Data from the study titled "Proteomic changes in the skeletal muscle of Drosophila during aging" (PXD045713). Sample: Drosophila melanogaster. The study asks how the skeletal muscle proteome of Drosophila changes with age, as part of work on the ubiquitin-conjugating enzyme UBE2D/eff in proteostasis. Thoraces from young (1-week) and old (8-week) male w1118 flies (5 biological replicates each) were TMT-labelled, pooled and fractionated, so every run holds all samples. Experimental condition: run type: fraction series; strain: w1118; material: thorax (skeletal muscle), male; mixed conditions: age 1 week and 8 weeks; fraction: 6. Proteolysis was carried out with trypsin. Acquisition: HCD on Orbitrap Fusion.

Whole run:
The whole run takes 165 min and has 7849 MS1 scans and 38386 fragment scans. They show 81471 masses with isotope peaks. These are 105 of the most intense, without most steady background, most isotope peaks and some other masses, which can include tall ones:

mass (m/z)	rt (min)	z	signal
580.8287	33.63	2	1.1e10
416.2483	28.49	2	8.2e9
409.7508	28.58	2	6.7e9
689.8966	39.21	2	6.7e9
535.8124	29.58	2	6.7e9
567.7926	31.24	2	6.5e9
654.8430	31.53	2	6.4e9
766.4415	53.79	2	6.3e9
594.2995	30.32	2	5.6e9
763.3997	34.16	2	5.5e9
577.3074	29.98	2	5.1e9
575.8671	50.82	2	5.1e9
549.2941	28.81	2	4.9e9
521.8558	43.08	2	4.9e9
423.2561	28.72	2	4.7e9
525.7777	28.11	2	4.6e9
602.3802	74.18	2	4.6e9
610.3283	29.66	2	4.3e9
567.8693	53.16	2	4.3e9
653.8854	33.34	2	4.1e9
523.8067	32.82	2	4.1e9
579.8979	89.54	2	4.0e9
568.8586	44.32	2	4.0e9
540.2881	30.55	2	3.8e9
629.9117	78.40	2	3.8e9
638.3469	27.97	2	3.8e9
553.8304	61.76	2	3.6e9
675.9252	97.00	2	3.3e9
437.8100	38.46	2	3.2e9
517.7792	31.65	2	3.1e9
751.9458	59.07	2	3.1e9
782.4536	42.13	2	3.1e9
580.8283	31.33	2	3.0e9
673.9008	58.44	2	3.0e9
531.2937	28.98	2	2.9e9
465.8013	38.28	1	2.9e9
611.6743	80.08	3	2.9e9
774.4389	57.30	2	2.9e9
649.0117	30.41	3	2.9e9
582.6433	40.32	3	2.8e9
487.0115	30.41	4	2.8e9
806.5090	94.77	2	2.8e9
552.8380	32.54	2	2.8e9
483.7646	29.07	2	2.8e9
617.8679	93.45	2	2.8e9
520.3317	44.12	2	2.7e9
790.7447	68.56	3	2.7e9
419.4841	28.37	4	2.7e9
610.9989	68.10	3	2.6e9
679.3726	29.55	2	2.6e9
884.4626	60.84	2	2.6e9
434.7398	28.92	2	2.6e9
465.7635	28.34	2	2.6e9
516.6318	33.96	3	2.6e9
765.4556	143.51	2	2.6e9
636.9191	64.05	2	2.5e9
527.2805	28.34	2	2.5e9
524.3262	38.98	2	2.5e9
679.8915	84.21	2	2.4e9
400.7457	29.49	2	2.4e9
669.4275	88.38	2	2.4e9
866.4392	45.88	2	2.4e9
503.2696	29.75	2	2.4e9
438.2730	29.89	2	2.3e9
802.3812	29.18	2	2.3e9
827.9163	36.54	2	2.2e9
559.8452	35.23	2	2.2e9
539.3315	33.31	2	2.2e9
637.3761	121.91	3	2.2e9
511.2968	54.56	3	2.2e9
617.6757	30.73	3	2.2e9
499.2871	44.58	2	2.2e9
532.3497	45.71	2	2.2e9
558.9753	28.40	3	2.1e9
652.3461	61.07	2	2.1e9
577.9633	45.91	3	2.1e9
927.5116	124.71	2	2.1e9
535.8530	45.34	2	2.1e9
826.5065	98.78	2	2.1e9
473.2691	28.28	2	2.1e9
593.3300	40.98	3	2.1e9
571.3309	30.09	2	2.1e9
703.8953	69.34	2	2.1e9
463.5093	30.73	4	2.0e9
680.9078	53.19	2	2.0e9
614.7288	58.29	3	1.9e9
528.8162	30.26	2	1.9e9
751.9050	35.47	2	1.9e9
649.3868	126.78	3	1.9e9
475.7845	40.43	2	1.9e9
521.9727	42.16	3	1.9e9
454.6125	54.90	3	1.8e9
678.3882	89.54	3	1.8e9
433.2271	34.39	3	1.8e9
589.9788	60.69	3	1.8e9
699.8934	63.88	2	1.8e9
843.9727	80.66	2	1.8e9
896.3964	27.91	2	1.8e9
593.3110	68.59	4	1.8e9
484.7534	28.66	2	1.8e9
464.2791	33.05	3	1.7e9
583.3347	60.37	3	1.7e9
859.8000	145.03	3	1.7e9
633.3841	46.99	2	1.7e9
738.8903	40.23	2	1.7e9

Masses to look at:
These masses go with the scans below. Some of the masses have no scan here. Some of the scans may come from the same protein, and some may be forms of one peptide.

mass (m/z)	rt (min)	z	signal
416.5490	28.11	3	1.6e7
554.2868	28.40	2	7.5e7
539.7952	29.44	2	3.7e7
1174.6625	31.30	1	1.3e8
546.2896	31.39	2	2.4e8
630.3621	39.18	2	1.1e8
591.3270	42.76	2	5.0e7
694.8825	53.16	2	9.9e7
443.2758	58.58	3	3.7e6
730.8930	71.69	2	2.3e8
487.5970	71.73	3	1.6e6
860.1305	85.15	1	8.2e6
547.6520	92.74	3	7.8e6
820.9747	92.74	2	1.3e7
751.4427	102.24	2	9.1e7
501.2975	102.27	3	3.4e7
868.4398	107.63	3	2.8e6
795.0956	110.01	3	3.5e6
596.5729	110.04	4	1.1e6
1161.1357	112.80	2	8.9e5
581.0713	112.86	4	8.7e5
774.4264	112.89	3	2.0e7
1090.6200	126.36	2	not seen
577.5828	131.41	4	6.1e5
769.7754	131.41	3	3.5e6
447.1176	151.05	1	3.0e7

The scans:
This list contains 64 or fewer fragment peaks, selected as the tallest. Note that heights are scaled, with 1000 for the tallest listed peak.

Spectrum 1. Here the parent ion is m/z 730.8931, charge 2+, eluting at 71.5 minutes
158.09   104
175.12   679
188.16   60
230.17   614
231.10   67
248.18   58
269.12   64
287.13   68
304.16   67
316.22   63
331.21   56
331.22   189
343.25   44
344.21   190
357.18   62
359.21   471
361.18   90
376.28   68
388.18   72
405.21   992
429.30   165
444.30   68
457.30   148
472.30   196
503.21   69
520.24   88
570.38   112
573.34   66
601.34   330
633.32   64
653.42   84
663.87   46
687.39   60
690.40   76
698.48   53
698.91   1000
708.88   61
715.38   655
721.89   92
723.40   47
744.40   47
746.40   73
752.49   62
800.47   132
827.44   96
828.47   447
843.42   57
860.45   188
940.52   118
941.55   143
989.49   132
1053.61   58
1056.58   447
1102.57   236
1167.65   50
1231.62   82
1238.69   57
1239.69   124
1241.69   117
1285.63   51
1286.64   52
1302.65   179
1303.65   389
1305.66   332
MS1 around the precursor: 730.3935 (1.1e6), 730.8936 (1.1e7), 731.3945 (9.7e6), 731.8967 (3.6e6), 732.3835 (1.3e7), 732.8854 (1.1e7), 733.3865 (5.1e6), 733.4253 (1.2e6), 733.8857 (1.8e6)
Possible sequences:
1. (tmt)-ELENLLDTER (high)
Source protein: Lamin-C (LamC, Q03427)
Assignments: y1 = 175.12, y2 = 304.16, y3 = 405.21, y4 = 520.24, y5 = 633.32, y6 = 746.40, y7 = 860.45, y8 = 989.49, y9 = 1102.57, b1 = 359.21, b2 = 472.30, b3 = 601.34, b4 = 715.38, b5 = 828.47, b6 = 941.55, b7 = 1056.58, y1-NH3 = 158.09, y2-NH3 = 287.13, y3-NH3 = 388.18, y4-NH3 = 503.21, y7-NH3 = 843.42, a1 = 331.22, a2 = 444.30, a3 = 573.34, a4 = 687.39, a5 = 800.47, parent-H2O++ = 721.89, internal TE = 231.10, internal LEN = 357.18, whole tag = 230.17

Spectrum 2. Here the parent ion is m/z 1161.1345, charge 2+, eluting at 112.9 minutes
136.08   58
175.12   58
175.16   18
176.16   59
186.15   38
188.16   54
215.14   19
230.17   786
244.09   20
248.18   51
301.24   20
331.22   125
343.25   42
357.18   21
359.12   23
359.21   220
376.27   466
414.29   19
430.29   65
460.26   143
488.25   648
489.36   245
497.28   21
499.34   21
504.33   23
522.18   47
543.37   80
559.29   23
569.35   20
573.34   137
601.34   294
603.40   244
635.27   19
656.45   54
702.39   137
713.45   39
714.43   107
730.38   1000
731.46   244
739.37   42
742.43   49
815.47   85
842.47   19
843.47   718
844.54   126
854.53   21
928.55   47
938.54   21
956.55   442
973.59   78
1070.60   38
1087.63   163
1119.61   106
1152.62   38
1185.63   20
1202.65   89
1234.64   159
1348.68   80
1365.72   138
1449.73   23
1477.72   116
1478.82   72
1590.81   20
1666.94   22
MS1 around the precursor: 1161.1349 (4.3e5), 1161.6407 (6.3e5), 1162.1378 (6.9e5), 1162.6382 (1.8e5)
Possible sequences:
1. (tmt)-EEIELLYDNEIQNLK(tmt) (high)
Source protein: Lamin-C (LamC, Q03427)
Assignments: y1 = 376.27, y2 = 489.36, y3 = 603.40, y4 = 731.46, y5 = 844.54, y6 = 973.59, y7 = 1087.63, y8 = 1202.65, y9 = 1365.72, b1 = 359.21, b2 = 488.25, b3 = 601.34, b4 = 730.38, b5 = 843.47, b6 = 956.55, b7 = 1119.61, b8 = 1234.64, b9 = 1348.68, b10 = 1477.72, b11 = 1590.81, y4-H2O = 713.45, y4-NH3 = 714.43, y7-NH3 = 1070.60, y8-NH3 = 1185.63, b6-H2O = 938.54, a1 = 331.22, a2 = 460.26, a3 = 573.34, a4 = 702.39, a5 = 815.47, a6 = 928.55, a10 = 1449.73, parent-NH3++ = 1152.62, internal NE = 244.09, internal NEI = 357.18, internal DNE = 359.12, internal YDNE = 522.18, imm. Y = 136.08, whole tag = 230.17

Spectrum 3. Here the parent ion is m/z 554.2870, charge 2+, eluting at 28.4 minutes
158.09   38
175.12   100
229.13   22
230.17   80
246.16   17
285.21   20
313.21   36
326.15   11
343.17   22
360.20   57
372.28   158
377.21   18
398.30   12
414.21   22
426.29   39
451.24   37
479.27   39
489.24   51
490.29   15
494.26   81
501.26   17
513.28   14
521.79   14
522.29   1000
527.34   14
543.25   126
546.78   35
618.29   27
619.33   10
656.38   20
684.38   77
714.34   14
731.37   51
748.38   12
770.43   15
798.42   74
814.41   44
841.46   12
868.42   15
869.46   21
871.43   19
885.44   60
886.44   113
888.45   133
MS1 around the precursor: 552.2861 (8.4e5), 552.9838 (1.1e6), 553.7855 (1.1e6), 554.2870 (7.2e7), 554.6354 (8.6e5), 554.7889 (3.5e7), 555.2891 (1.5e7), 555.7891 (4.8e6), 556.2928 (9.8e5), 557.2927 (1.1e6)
Possible sequences:
1. (tmt)-M(ox)IEENAR (high)
Source protein: Limpet, isoform K (Lmpt, Q7KUQ6)
Assignments: y1 = 175.12, y2 = 246.16, y3 = 360.20, y4 = 489.24, y5 = 618.29, y6 = 731.37, b1 = 377.21, b2 = 490.29, b3 = 619.33, b4 = 748.38, y1-NH3 = 158.09, y2-NH3 = 229.13, y3-NH3 = 343.17, y6-NH3 = 714.34, b2-CH4SO = 426.29, b4-CH4SO = 684.38, b5-CH4SO = 798.42, b6-CH4SO = 869.46, parent-CH4SO++ = 522.29, whole tag = 230.17

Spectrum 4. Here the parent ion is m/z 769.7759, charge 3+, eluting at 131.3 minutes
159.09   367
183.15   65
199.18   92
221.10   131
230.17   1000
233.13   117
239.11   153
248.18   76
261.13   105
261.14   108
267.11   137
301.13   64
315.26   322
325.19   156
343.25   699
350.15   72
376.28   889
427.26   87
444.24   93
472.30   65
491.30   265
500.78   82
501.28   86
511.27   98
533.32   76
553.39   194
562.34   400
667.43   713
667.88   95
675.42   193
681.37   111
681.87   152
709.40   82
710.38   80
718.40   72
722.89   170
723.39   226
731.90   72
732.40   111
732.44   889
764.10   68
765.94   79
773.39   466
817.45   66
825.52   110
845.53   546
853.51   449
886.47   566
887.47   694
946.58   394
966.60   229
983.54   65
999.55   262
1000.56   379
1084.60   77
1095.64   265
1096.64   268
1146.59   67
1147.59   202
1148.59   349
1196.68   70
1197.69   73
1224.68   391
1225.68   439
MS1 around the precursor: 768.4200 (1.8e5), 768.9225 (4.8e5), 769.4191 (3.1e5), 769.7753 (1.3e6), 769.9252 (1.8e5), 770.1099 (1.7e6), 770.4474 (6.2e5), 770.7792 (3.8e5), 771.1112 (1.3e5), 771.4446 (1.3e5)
Possible sequences:
1. (tmt)-LPINWLEEHTIGLADK(tmt) (high)
Source protein: Alpha-1,3/1,6-mannosyltransferase ALG2 (Alg2, Q95SA2)
Assignments: y1 = 376.28, y2 = 491.30, y3 = 562.34, y4 = 675.42, y5 = 732.44, y6 = 845.53, y7 = 946.58, b1 = 343.25, b3 = 553.39, b4 = 667.43, b5 = 853.51, b6 = 966.60, b7 = 1095.64, b8 = 1224.68, b9++ = 681.37, b10++ = 731.90, y8-H2O++ = 533.32, b10-H2O++ = 722.89, a1 = 315.26, a5 = 825.52, a8 = 1196.68, parent-NH3+++ = 764.10, internal HT-H2O = 221.10, internal HT = 239.11, internal EH = 267.11, internal NW = 301.13, internal PIN = 325.19, internal PINW = 511.27, imm. W = 159.09, whole tag = 230.17, b9++ isotope = 681.87, b10-H2O++ isotope = 723.39, b10++ isotope = 732.40, b7 isotope = 1096.64, a8 isotope = 1197.69, b8 isotope = 1225.68

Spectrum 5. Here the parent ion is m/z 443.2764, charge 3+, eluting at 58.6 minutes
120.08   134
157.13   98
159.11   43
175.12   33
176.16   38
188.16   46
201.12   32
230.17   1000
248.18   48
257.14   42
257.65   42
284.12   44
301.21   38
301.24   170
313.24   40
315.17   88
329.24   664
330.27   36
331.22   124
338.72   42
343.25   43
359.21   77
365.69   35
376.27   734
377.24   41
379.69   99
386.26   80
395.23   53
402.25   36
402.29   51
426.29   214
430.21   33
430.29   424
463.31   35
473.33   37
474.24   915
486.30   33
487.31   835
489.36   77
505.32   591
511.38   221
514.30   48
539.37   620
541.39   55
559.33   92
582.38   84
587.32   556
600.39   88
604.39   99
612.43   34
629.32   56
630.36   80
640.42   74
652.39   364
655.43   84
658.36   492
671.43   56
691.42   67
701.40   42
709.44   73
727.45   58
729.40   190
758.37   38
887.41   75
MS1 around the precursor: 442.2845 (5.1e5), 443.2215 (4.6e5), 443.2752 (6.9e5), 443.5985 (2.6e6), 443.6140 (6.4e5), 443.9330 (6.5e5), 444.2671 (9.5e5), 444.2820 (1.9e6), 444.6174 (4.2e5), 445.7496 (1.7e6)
Possible sequences:
1. (tmt)-VPLHFEK(tmt) (low)
2. (tmt)-VPIHFEK(tmt) (low)
Leucine and isoleucine cannot be told apart here.
Source protein: Uncharacterized protein, isoform I (CG6740, M9PEP9)
Assignments for the leading candidate: y1 = 376.27, y2 = 505.32, y3 = 652.39, y4++ = 395.23, b1 = 329.24, b2 = 426.29, b3 = 539.37, b4++ = 338.72, y2-H2O = 487.31, a1 = 301.24, a3 = 511.38, imm. F = 120.08, whole tag = 230.17

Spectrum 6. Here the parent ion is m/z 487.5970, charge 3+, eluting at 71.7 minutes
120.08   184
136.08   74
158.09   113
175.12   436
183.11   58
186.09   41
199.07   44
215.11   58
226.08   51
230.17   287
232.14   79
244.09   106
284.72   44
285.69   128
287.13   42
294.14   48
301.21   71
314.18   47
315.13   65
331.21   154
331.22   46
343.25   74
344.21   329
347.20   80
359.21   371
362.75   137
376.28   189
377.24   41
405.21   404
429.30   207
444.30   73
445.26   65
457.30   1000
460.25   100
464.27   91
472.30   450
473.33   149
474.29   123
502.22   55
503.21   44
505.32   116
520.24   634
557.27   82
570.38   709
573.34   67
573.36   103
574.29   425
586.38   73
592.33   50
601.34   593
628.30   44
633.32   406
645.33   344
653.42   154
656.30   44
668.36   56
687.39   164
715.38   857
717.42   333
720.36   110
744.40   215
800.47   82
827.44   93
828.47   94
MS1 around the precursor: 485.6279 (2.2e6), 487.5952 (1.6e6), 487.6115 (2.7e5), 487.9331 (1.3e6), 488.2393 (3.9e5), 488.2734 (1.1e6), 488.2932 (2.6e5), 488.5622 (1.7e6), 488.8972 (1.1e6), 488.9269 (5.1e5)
The same neutral mass as scan 1, in a different charge state and at about the same time. Recurring here: scan 1's b2, b3, b4, b5, y1, y3, y4 and y5.
Possible sequences:
1. (tmt)-ELENLLDTER (high)
Source protein: Lamin-C (LamC, Q03427)
Assignments: y1 = 175.12, y3 = 405.21, y4 = 520.24, y5 = 633.32, b1 = 359.21, b2 = 472.30, b3 = 601.34, b4 = 715.38, b5 = 828.47, y1-NH3 = 158.09, y2-NH3 = 287.13, y4-H2O = 502.22, y4-NH3 = 503.21, a1 = 331.22, a2 = 444.30, a3 = 573.34, a4 = 687.39, a5 = 800.47, whole tag = 230.17
Probable co-eluting peptide: (tmt)-NILM(ox)VANEVGR (3+, m/z 487.61): y2 = 232.14, y3 = 331.21, b2 = 457.30, y4 = 460.25, b3 = 570.38, y5 = 574.29, y6 = 645.33, b4 = 717.42, y7 = 744.40

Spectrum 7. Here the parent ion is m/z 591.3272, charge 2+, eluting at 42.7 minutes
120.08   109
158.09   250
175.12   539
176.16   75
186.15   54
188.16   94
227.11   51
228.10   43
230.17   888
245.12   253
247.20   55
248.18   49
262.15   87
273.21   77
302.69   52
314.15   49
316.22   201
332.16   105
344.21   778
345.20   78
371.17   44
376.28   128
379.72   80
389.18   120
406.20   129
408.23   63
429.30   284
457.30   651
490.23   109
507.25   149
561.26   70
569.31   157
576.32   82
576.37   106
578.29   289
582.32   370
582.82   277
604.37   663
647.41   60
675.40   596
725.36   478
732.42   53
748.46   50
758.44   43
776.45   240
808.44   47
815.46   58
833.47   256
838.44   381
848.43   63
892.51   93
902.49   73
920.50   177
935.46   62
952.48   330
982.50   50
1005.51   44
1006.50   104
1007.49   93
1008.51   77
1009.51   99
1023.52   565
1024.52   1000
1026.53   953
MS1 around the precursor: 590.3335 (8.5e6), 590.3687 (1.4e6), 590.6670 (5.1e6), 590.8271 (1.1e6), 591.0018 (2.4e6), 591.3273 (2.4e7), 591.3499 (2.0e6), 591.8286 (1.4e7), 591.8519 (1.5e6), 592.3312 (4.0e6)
Possible sequences:
1. (tmt)-NLFATGSSR (high)
Source protein: mitogen-activated protein kinase kinase (Mkk4, Q7KPX5)
Assignments: y1 = 175.12, y2 = 262.15, y4 = 406.20, y5 = 507.25, y6 = 578.29, y7 = 725.36, y8 = 838.44, b1 = 344.21, b2 = 457.30, b3 = 604.37, b4 = 675.40, b5 = 776.45, b6 = 833.47, b7 = 920.50, y1-NH3 = 158.09, y2-NH3 = 245.12, y3-NH3 = 332.16, y4-NH3 = 389.18, y5-NH3 = 490.23, y6-NH3 = 561.26, b5-H2O = 758.44, b6-H2O = 815.46, b7-H2O = 902.49, a1 = 316.22, a2 = 429.30, a3 = 576.37, a4 = 647.41, a5 = 748.46, a7 = 892.51, parent-H2O++ = 582.32, parent-NH3++ = 582.82, imm. F = 120.08, whole tag = 230.17

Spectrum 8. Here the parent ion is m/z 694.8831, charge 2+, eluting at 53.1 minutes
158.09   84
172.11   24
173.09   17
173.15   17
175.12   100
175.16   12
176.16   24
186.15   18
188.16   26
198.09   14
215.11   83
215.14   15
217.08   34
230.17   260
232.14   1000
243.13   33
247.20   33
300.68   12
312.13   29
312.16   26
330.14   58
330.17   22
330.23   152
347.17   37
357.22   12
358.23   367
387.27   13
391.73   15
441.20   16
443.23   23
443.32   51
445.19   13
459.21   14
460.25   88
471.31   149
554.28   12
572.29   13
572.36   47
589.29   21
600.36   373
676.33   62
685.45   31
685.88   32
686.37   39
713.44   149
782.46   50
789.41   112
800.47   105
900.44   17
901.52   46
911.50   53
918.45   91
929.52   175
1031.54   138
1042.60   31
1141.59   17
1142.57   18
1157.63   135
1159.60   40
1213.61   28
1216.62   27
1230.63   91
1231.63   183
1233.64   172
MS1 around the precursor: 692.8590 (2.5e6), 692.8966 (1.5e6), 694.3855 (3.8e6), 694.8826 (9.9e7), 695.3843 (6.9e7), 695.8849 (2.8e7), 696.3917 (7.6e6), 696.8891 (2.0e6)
Possible sequences:
1. (tmt)-QIEISEIDGR (high)
Source protein: Lamin-C (LamC, Q03427)
Assignments: y1 = 175.12, y2 = 232.14, y3 = 347.17, y4 = 460.25, y5 = 589.29, y6 = 676.33, y7 = 789.41, y8 = 918.45, y9 = 1031.54, b1 = 358.23, b2 = 471.31, b3 = 600.36, b4 = 713.44, b5 = 800.47, b6 = 929.52, b7 = 1042.60, b8 = 1157.63, y1-NH3 = 158.09, y2-NH3 = 215.11, y3-NH3 = 330.14, y4-NH3 = 443.23, y8-H2O = 900.44, b5-H2O = 782.46, b6-H2O = 911.50, a1 = 330.23, a2 = 443.32, a3 = 572.36, a4 = 685.45, a6 = 901.52, parent-H2O++ = 685.88, parent-NH3++ = 686.37, internal IE-CO = 215.14, internal SE = 217.08, internal IE = 243.13, internal EIS-H2O = 312.16, internal EIS = 330.17, internal SEID = 445.19, internal EISE = 459.21, whole tag = 230.17

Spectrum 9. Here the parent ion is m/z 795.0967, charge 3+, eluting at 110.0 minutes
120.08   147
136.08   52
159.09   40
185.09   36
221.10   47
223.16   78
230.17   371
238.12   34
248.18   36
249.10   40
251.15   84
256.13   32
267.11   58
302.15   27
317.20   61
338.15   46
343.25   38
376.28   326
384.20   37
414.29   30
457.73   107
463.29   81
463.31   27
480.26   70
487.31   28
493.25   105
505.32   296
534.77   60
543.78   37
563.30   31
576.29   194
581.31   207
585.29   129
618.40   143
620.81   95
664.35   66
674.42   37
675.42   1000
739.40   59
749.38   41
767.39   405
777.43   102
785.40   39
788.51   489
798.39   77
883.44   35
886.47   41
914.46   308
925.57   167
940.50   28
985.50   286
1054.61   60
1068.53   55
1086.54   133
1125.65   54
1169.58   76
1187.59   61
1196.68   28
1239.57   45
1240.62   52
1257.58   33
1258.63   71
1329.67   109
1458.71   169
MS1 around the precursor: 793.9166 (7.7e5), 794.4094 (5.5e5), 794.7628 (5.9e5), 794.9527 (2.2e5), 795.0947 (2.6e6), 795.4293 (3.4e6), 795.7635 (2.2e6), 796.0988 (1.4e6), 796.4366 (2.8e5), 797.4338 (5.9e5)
Possible sequences:
1. (tmt)-SYTWFATTAAEHLGIEK(tmt) (high)
Source protein: Small ribosomal subunit protein uS10m (mRpS10, Q9VFB2)
Assignments: y1 = 376.28, y2 = 505.32, y3 = 618.40, y4 = 675.42, y5 = 788.51, y6 = 925.57, y6++ = 463.29, y7 = 1054.61, y8 = 1125.65, y9 = 1196.68, b1 = 317.20, b2 = 480.26, b3 = 581.31, b4 = 767.39, b5 = 914.46, b6 = 985.50, b7 = 1086.54, b8 = 1187.59, b9 = 1258.63, b10 = 1329.67, b11 = 1458.71, b12++ = 798.39, b14++ = 883.44, y2-H2O = 487.31, b3-H2O = 563.30, b4-H2O = 749.38, b7-H2O = 1068.53, b8-H2O = 1169.58, b9-H2O = 1240.62, a4 = 739.40, a5 = 886.47, internal HL-CO = 223.16, internal EH-H2O = 249.10, internal HL = 251.15, internal EH = 267.11, internal AEH = 338.15, imm. F = 120.08, imm. Y = 136.08, imm. W = 159.09, whole tag = 230.17

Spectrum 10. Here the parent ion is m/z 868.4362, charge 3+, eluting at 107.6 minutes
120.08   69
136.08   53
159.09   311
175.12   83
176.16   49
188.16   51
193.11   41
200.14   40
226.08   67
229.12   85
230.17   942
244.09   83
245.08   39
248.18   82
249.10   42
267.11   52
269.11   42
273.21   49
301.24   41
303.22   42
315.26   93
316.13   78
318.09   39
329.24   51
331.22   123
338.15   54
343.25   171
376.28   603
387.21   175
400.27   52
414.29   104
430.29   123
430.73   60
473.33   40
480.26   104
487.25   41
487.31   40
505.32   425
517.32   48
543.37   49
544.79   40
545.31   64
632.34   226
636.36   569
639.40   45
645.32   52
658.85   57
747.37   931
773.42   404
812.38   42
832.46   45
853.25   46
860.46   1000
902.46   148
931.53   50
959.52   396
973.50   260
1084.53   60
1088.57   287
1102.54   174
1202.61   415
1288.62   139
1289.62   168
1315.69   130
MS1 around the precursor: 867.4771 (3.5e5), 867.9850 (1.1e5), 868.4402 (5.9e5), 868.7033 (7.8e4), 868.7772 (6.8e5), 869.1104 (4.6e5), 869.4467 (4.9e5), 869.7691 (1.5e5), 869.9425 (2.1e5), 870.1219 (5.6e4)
Possible sequences:
1. (tmt)-TVSDDLVENIWEAEHMEK(tmt) (high)
Source protein: Protein EFR3 homolog cmp44E (stmA, Q8IGJ0)
Assignments: y1 = 376.28, y2 = 505.32, y3 = 636.36, y4 = 773.42, y4++ = 387.21, y5 = 902.46, y6 = 973.50, y6++ = 487.25, y7 = 1102.54, y8 = 1288.62, b1 = 331.22, b2 = 430.29, b3 = 517.32, b4 = 632.34, b5 = 747.37, b6 = 860.46, b7 = 959.52, b8 = 1088.57, b9 = 1202.61, b10 = 1315.69, y2-H2O = 487.31, y7-H2O = 1084.53, a1 = 303.22, a6 = 832.46, a7 = 931.53, internal EN-H2O = 226.08, internal DL = 229.12, internal EN = 244.09, internal EH-H2O = 249.10, internal EH = 267.11, internal HM = 269.11, internal WE = 316.13, internal SDD = 318.09, internal AEH = 338.15, imm. W = 159.09, whole tag = 230.17, y8 isotope = 1289.62

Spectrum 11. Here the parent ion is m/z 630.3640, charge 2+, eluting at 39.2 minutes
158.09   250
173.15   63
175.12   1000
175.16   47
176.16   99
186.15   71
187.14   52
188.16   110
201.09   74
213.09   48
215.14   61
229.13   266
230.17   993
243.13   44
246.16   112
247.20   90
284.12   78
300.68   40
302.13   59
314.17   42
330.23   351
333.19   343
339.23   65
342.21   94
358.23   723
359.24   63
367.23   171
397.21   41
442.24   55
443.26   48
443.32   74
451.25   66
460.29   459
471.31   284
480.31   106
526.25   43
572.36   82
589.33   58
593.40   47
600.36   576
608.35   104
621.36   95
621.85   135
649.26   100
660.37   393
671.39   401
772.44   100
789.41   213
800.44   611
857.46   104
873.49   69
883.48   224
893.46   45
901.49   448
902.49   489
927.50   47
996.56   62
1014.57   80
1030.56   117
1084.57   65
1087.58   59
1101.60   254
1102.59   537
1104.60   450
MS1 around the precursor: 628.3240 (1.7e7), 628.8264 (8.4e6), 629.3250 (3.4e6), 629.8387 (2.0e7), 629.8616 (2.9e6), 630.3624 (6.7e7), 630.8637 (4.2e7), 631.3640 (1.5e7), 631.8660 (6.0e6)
Possible sequences:
1. (tmt)-QLEAETLAR (high)
Source protein: Lamin-C (LamC, Q03427)
Assignments: y1 = 175.12, y2 = 246.16, y3 = 359.24, y4 = 460.29, y5 = 589.33, y6 = 660.37, y7 = 789.41, y8 = 902.49, b1 = 358.23, b2 = 471.31, b3 = 600.36, b4 = 671.39, b5 = 800.44, b6 = 901.49, b7 = 1014.57, y1-NH3 = 158.09, y2-NH3 = 229.13, y3-NH3 = 342.21, y4-NH3 = 443.26, b6-H2O = 883.48, b7-H2O = 996.56, a1 = 330.23, a2 = 443.32, a3 = 572.36, a5 = 772.44, a6 = 873.49, parent-H2O++ = 621.36, parent-NH3++ = 621.85, internal TL-CO = 187.14, internal EA = 201.09, internal TL = 215.14, internal LE = 243.13, internal AET-H2O = 284.12, internal AET = 302.13, internal LEA = 314.17, whole tag = 230.17

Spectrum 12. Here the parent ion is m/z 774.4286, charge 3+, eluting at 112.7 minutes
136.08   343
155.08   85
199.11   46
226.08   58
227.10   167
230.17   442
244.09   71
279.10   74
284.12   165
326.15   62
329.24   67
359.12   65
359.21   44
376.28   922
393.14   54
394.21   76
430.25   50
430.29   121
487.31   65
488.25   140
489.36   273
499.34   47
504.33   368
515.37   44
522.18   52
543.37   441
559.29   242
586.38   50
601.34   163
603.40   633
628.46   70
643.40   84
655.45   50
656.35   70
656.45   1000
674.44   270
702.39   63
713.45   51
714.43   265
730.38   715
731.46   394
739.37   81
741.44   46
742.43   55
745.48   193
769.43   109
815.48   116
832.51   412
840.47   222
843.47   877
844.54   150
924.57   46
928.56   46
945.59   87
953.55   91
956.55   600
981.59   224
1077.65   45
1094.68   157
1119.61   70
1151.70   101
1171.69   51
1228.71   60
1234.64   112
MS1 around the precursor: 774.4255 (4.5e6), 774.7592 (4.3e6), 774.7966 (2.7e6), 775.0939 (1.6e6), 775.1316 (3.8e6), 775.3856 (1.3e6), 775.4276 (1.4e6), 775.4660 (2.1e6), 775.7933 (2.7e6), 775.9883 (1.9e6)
Same neutral mass as scan 2, in a different charge state and at about the same time. The peaks in common include scan 2's b6, b7, b8, y1, y2, y3, y4 and y5.
Possible sequences:
1. (tmt)-EEIELLYDNEIQNLK(tmt) (high)
Source protein: Lamin-C (LamC, Q03427)
Assignments: y1 = 376.28, y2 = 489.36, y3 = 603.40, y4 = 731.46, y5 = 844.54, b1 = 359.21, b2 = 488.25, b3 = 601.34, b4 = 730.38, b5 = 843.47, b6 = 956.55, b7 = 1119.61, b8 = 1234.64, y3-NH3 = 586.38, y4-H2O = 713.45, y4-NH3 = 714.43, a4 = 702.39, a6 = 928.56, internal NE-H2O = 226.08, internal NE = 244.09, internal YD = 279.10, internal DNE = 359.12, internal YDN = 393.14, internal YDNE = 522.18, imm. Y = 136.08, whole tag = 230.17

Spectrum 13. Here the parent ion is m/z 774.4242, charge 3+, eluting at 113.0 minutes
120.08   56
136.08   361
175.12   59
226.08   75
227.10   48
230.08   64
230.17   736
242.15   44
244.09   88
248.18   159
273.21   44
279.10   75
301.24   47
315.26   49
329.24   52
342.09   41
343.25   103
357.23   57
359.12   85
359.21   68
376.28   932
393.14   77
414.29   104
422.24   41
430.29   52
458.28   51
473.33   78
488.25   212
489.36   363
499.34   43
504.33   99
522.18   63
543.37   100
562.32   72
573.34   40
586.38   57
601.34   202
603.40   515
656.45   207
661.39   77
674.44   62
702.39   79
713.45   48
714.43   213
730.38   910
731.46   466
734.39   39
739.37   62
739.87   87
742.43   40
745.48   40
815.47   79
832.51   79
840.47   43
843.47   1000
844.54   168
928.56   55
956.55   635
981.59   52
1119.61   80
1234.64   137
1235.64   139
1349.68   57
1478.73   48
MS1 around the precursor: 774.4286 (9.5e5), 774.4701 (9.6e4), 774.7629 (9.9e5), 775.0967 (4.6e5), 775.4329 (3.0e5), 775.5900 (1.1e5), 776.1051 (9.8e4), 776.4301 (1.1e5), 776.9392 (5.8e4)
The same neutral mass as scan 2, in a different charge state and at about the same time. Shared peaks include scan 2's b6, b7, b8, y1, y2, y3, y4 and y5.
Possible sequences:
1. (tmt)-EEIELLYDNEIQNLK(tmt) (high)
Source protein: Lamin-C (LamC, Q03427)
Assignments: y1 = 376.28, y2 = 489.36, y3 = 603.40, y4 = 731.46, y5 = 844.54, b1 = 359.21, b2 = 488.25, b3 = 601.34, b4 = 730.38, b5 = 843.47, b6 = 956.55, b7 = 1119.61, b8 = 1234.64, y3-NH3 = 586.38, y4-H2O = 713.45, y4-NH3 = 714.43, a3 = 573.34, a4 = 702.39, a5 = 815.47, a6 = 928.56, internal NE-H2O = 226.08, internal DN = 230.08, internal IQ = 242.15, internal NE = 244.09, internal YD = 279.10, internal DNE = 359.12, internal YDN = 393.14, internal YDNE = 522.18, imm. Y = 136.08, whole tag = 230.17, b8 isotope = 1235.64

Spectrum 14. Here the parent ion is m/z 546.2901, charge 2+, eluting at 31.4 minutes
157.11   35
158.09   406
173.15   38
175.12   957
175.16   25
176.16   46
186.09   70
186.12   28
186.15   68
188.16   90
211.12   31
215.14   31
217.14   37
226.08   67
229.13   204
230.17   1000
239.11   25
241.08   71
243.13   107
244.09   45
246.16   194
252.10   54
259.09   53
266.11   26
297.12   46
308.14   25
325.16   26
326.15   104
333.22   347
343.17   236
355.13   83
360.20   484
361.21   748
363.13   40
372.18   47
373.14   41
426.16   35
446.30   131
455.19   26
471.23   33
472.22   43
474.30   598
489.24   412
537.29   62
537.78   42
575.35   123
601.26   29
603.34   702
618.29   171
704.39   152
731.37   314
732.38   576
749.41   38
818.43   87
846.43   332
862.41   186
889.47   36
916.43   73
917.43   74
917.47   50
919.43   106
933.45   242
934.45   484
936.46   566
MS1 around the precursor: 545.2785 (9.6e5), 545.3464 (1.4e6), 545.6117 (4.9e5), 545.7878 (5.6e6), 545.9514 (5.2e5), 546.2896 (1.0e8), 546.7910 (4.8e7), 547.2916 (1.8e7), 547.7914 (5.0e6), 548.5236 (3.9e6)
Against scan 3, this peptide measures about 15.99 Da lighter. Recurring here: that scan's y1, y2, y3, y4, y5 and y6. Shifted by that mass: scan 3's b1 to 361.21, b2 to 474.30, b3 to 603.34, b4 to 732.38.
Possible sequences:
1. (tmt)-MIEENAR (high)
Source protein: Limpet, isoform K (Lmpt, Q7KUQ6)
Assignments: y1 = 175.12, y2 = 246.16, y3 = 360.20, y4 = 489.24, y5 = 618.29, y6 = 731.37, b1 = 361.21, b2 = 474.30, b3 = 603.34, b4 = 732.38, b5 = 846.43, b6 = 917.47, y1-H2O = 157.11, y1-NH3 = 158.09, y2-NH3 = 229.13, y3-NH3 = 343.17, y4-H2O = 471.23, y4-NH3 = 472.22, y5-NH3 = 601.26, a1 = 333.22, a2 = 446.30, a3 = 575.35, a4 = 704.39, a5 = 818.43, a6 = 889.47, parent-H2O++ = 537.29, parent-NH3++ = 537.78, internal NA = 186.09, internal IE-CO = 215.14, internal EN-H2O = 226.08, internal EE-H2O = 241.08, internal IE = 243.13, internal EN = 244.09, internal EE = 259.09, internal EEN-H2O = 355.13, internal IEE = 372.18, internal EEN = 373.14, whole tag = 230.17

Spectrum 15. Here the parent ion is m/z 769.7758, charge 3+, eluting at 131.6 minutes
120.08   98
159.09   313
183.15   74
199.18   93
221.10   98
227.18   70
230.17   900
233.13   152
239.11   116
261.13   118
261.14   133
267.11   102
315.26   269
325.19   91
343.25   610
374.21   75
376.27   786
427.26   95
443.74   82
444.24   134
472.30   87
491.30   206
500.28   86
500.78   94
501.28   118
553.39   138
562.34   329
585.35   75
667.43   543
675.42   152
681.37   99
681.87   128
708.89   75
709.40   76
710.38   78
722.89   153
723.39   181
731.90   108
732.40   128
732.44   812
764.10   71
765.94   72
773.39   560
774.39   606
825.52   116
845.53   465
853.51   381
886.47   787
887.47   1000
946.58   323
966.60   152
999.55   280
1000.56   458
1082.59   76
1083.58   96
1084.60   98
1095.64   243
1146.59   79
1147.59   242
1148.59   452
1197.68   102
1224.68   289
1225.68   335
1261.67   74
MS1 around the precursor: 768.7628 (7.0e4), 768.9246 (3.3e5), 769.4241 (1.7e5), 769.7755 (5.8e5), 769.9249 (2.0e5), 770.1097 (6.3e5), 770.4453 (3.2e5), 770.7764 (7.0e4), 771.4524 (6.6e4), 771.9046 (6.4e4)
Same precursor as scan 4 and at about the same time. Shared peaks include scan 4's b10++, y1, y2, y3, y4, y5, y6 and y7.
Possible sequences:
1. (tmt)-LPINWLEEHTIGLADK(tmt) (high)
Source protein: Alpha-1,3/1,6-mannosyltransferase ALG2 (Alg2, Q95SA2)
Assignments: y1 = 376.27, y2 = 491.30, y3 = 562.34, y4 = 675.42, y5 = 732.44, y6 = 845.53, y7 = 946.58, b1 = 343.25, b3 = 553.39, b4 = 667.43, b5 = 853.51, b6 = 966.60, b7 = 1095.64, b8 = 1224.68, b9++ = 681.37, b10++ = 731.90, b10-H2O++ = 722.89, a1 = 315.26, a5 = 825.52, parent-NH3+++ = 764.10, internal HT-H2O = 221.10, internal HT = 239.11, internal EH = 267.11, internal PIN = 325.19, imm. W = 159.09, whole tag = 230.17, b9++ isotope = 681.87, b10-H2O++ isotope = 723.39, b10++ isotope = 732.40, b8 isotope = 1225.68

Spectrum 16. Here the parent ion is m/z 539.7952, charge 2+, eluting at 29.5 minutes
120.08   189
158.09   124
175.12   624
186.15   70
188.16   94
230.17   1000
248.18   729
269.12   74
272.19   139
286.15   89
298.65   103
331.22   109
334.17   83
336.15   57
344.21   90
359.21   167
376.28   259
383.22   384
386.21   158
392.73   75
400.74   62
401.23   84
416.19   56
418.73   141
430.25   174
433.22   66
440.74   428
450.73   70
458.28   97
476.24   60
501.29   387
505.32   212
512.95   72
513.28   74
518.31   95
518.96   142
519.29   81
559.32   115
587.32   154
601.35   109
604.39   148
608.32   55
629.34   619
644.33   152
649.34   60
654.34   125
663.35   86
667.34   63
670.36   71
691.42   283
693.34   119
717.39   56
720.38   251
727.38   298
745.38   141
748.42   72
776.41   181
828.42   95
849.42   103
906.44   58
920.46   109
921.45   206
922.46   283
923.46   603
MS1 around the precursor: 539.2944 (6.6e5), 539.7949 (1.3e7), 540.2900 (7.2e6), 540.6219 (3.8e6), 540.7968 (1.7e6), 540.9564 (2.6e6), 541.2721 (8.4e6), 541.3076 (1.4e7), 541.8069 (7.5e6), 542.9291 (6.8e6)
Possible sequences:
1. (tmt)-EAAQFQR (high)
Source protein: Limpet, isoform K (Lmpt, Q7KUQ6)
Assignments: y1 = 175.12, y5 = 649.34, y6 = 720.38, b1 = 359.21, b2 = 430.25, b3 = 501.29, b4 = 629.34, b5 = 776.41, y1-NH3 = 158.09, y2-NH3 = 286.15, y3-NH3 = 433.22, a1 = 331.22, a4 = 601.35, a5 = 748.42, imm. F = 120.08, whole tag = 230.17

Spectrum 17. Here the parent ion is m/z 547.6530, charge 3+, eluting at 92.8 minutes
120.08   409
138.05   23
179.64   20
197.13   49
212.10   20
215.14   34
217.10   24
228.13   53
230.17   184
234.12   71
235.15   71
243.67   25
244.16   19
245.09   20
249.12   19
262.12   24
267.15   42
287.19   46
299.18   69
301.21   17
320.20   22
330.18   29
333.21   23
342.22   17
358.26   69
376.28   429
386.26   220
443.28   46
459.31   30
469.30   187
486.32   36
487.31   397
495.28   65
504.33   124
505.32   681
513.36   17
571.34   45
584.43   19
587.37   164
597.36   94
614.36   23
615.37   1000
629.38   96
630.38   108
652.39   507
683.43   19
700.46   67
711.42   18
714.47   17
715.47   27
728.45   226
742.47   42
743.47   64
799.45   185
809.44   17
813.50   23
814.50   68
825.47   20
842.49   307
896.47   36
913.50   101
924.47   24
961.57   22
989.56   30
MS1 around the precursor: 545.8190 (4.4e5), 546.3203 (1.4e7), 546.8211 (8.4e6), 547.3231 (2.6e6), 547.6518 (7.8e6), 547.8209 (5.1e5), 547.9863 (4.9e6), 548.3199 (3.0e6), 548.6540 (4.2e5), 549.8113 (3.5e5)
Possible sequences:
1. (tmt)-GVTQINFFEK(tmt) (high)
Source protein: Nahoda protein (nahoda, Q9GP66)
Assignments: y1 = 376.28, y2 = 505.32, y3 = 652.39, y4 = 799.45, y5 = 913.50, b1 = 287.19, b2 = 386.26, b3 = 487.31, b4 = 615.37, b5 = 728.45, b6 = 842.49, b7 = 989.56, y2-H2O++ = 244.16, y5-NH3 = 896.47, b3-H2O = 469.30, b4-H2O = 597.36, b5-NH3 = 711.42, b6-NH3 = 825.47, a2 = 358.26, a3 = 459.31, a4 = 587.37, a5 = 700.46, a6 = 814.50, a7 = 961.57, internal IN = 228.13, internal NF-CO = 234.12, internal NF = 262.12, imm. F = 120.08, whole tag = 230.17

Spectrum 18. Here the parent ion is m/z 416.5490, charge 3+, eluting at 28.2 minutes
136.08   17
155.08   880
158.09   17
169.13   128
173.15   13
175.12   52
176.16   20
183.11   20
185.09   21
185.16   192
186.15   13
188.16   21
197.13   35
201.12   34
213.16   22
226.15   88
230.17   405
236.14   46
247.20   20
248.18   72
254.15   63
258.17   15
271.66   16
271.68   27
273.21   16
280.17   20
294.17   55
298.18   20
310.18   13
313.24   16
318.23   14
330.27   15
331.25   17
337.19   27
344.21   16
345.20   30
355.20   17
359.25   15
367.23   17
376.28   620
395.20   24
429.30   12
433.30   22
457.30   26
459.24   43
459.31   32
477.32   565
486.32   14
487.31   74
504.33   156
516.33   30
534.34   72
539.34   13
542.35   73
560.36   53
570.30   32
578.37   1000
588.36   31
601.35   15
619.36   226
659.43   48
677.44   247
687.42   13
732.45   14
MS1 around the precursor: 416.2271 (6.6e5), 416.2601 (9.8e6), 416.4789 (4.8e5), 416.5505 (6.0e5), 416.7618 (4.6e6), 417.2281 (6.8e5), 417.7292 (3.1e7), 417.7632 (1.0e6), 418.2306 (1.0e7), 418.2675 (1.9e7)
Possible sequences:
1. (tmt)-DNLGSHYGR (fairly high)
Source protein: Solute carrier family 12 member 9 (Dmel\CG10413, Q9VJ75)
Assignments: y1 = 175.12, y3 = 395.20, b1 = 345.20, b2 = 459.24, y1-NH3 = 158.09, imm. Y = 136.08, whole tag = 230.17

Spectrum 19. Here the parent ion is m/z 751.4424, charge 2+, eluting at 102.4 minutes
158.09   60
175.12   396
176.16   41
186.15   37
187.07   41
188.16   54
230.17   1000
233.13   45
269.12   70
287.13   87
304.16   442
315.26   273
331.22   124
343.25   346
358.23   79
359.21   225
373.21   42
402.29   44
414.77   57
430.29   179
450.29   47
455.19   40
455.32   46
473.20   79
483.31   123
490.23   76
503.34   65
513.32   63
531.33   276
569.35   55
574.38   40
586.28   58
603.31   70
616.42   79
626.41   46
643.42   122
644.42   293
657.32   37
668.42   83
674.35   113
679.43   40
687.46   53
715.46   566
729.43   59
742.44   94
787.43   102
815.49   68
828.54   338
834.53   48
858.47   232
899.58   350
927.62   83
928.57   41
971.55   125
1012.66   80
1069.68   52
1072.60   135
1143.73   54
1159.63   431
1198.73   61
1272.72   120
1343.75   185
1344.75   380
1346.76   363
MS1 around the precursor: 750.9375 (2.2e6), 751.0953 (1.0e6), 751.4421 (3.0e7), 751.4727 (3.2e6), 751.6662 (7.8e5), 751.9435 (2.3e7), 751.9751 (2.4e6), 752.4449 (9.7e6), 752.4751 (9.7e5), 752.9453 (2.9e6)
Possible sequences:
1. (tmt)-LSTIALALGEER (high)
Source protein: Serine/threonine-protein phosphatase PP2A 65 kDa regulatory subunit (Pp2A-29B, P36179)
Assignments: y1 = 175.12, y2 = 304.16, y4 = 490.23, y5 = 603.31, y6 = 674.35, y7 = 787.43, y8 = 858.47, y9 = 971.55, y10 = 1072.60, y11 = 1159.63, b1 = 343.25, b2 = 430.29, b3 = 531.33, b4 = 644.42, b5 = 715.46, b6 = 828.54, b7 = 899.58, b8 = 1012.66, b9 = 1069.68, b10 = 1198.73, y1-NH3 = 158.09, y2-NH3 = 287.13, y4-NH3 = 473.20, y5-NH3 = 586.28, y6-NH3 = 657.32, b3-H2O = 513.32, b4-H2O = 626.41, a1 = 315.26, a2 = 402.29, a3 = 503.34, a4 = 616.42, a5 = 687.46, parent-H2O++ = 742.44, internal GE = 187.07, internal STIA = 373.21, whole tag = 230.17

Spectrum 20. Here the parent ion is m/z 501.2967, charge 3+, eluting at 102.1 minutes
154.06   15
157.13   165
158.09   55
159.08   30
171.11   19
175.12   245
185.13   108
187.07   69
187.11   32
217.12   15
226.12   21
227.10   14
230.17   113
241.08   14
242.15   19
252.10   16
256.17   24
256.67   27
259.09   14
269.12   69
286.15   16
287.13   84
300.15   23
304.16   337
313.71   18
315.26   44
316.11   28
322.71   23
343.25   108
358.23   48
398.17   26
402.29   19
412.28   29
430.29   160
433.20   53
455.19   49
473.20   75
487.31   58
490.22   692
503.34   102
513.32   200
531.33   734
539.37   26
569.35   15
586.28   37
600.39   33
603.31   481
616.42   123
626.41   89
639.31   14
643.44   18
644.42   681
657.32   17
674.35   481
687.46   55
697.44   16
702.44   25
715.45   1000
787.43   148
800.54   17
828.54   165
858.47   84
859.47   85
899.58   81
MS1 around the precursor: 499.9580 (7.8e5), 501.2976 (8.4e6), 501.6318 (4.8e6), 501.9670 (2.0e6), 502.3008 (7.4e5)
The same neutral mass as scan 19, at another charge and at about the same time. Recurring here: scan 19's b7, y1, y2, y4, y5, y6, y7 and y8.
Possible sequences:
1. (tmt)-LSTIALALGEER (high)
Source protein: Serine/threonine-protein phosphatase PP2A 65 kDa regulatory subunit (Pp2A-29B, P36179)
Assignments: y1 = 175.12, y2 = 304.16, y3 = 433.20, y4 = 490.22, y5 = 603.31, y6 = 674.35, y7 = 787.43, y8 = 858.47, b1 = 343.25, b2 = 430.29, b3 = 531.33, b4 = 644.42, b5 = 715.45, b6 = 828.54, b7 = 899.58, y1-NH3 = 158.09, y2-H2O = 286.15, y2-NH3 = 287.13, y4-NH3 = 473.20, y5-NH3 = 586.28, y6-NH3 = 657.32, b2-H2O = 412.28, b3-H2O = 513.32, b4-H2O = 626.41, b5-H2O = 697.44, a1 = 315.26, a2 = 402.29, a3 = 503.34, a4 = 616.42, a5 = 687.46, a6 = 800.54, internal IA-CO = 157.13, internal GE-CO = 159.08, internal LG = 171.11, internal IA = 185.13, internal GE = 187.07, internal EE-H2O = 241.08, internal ALG = 242.15, internal ALA = 256.17, internal EE = 259.09, internal LGE = 300.15, internal GEE = 316.11, whole tag = 230.17, y8 isotope = 859.47

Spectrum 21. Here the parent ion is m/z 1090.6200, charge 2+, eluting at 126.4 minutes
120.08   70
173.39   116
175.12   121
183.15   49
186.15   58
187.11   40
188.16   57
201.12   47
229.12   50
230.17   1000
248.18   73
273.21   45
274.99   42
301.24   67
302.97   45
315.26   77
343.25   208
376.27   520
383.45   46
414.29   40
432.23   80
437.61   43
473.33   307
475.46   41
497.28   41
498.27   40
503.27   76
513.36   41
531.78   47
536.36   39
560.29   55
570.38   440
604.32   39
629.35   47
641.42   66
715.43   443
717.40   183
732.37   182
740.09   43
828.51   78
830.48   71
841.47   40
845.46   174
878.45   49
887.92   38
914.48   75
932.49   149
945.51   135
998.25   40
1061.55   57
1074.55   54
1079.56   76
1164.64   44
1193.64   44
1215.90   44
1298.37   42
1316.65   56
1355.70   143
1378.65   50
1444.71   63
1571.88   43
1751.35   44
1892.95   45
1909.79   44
Possible sequences:
1. (tmt)-SDQTALSFIYLAAPPK(tmt) (high)
Source protein: Solute carrier family 12 member 9 (Dmel\CG10413, Q9VJ75)
Assignments: y1 = 376.27, y2 = 473.33, y3 = 570.38, y4 = 641.42, b2 = 432.23, b3 = 560.29, b5 = 732.37, b6 = 845.46, b7 = 932.49, b8 = 1079.56, b10 = 1355.70, b7-H2O = 914.48, b8-H2O = 1061.55, imm. F = 120.08, whole tag = 230.17

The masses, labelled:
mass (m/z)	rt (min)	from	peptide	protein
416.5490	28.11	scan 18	(tmt)-DNLGSHYGR	Solute carrier family 12 member 9 (Q9VJ75)
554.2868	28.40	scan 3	(tmt)-M(ox)IEENAR	Lmpt
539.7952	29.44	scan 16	(tmt)-EAAQFQR	Lmpt
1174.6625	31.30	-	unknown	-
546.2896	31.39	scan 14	(tmt)-MIEENAR	Lmpt
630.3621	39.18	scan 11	(tmt)-QLEAETLAR	LamC
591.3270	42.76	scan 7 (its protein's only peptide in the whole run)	(tmt)-NLFATGSSR	Mkk4 (rests on one peptide)
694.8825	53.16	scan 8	(tmt)-QIEISEIDGR	LamC
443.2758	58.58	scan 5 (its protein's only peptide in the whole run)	(tmt)-VPLHFEK(tmt) (I or L uncertain)	Uncharacterized protein, isoform I (M9PEP9) (rests on one peptide)
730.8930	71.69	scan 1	(tmt)-ELENLLDTER	LamC
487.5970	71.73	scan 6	(tmt)-ELENLLDTER	LamC
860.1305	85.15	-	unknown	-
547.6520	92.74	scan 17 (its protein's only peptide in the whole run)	(tmt)-GVTQINFFEK(tmt)	nahoda (rests on one peptide)
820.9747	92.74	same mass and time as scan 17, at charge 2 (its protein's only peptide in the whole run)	(tmt)-GVTQINFFEK(tmt)	nahoda (rests on one peptide)
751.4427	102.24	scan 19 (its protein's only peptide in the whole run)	(tmt)-LSTIALALGEER	Pp2A-29B (rests on one peptide)
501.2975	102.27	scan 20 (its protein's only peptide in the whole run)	(tmt)-LSTIALALGEER	Pp2A-29B (rests on one peptide)
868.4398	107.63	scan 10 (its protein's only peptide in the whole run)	(tmt)-TVSDDLVENIWEAEHMEK(tmt)	stmA (rests on one peptide)
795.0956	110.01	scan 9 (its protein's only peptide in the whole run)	(tmt)-SYTWFATTAAEHLGIEK(tmt)	mRpS10 (rests on one peptide)
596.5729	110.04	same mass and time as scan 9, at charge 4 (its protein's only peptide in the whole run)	(tmt)-SYTWFATTAAEHLGIEK(tmt)	mRpS10 (rests on one peptide)
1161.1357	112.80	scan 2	(tmt)-EEIELLYDNEIQNLK(tmt)	LamC
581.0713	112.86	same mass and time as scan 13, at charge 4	(tmt)-EEIELLYDNEIQNLK(tmt)	LamC
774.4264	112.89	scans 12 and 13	(tmt)-EEIELLYDNEIQNLK(tmt)	LamC
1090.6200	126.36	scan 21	(tmt)-SDQTALSFIYLAAPPK(tmt)	Solute carrier family 12 member 9 (Q9VJ75)
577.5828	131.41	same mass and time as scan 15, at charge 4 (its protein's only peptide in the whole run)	(tmt)-LPINWLEEHTIGLADK(tmt)	Alg2 (rests on one peptide)
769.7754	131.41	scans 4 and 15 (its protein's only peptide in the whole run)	(tmt)-LPINWLEEHTIGLADK(tmt)	Alg2 (rests on one peptide)
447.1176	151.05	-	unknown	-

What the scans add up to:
- Scans 1, 2, 6, 8, 11, 12 and 13: 4 peptides of Lamin-C (LamC, Q03427). These scans cover residues 197-205, 238-247, 276-290 and 337-346 of its 621 residues.
- Scans 3, 14 and 16: 2 peptides of Limpet, isoform K (Lmpt, Q7KUQ6). These scans cover residues 337-343 and 1312-1318 of its 2147 residues.
- Scans 18 and 21: 2 peptides of Solute carrier family 12 member 9 (Dmel\CG10413, Q9VJ75). These scans cover residues 276-284 and 885-900 of its 941 residues.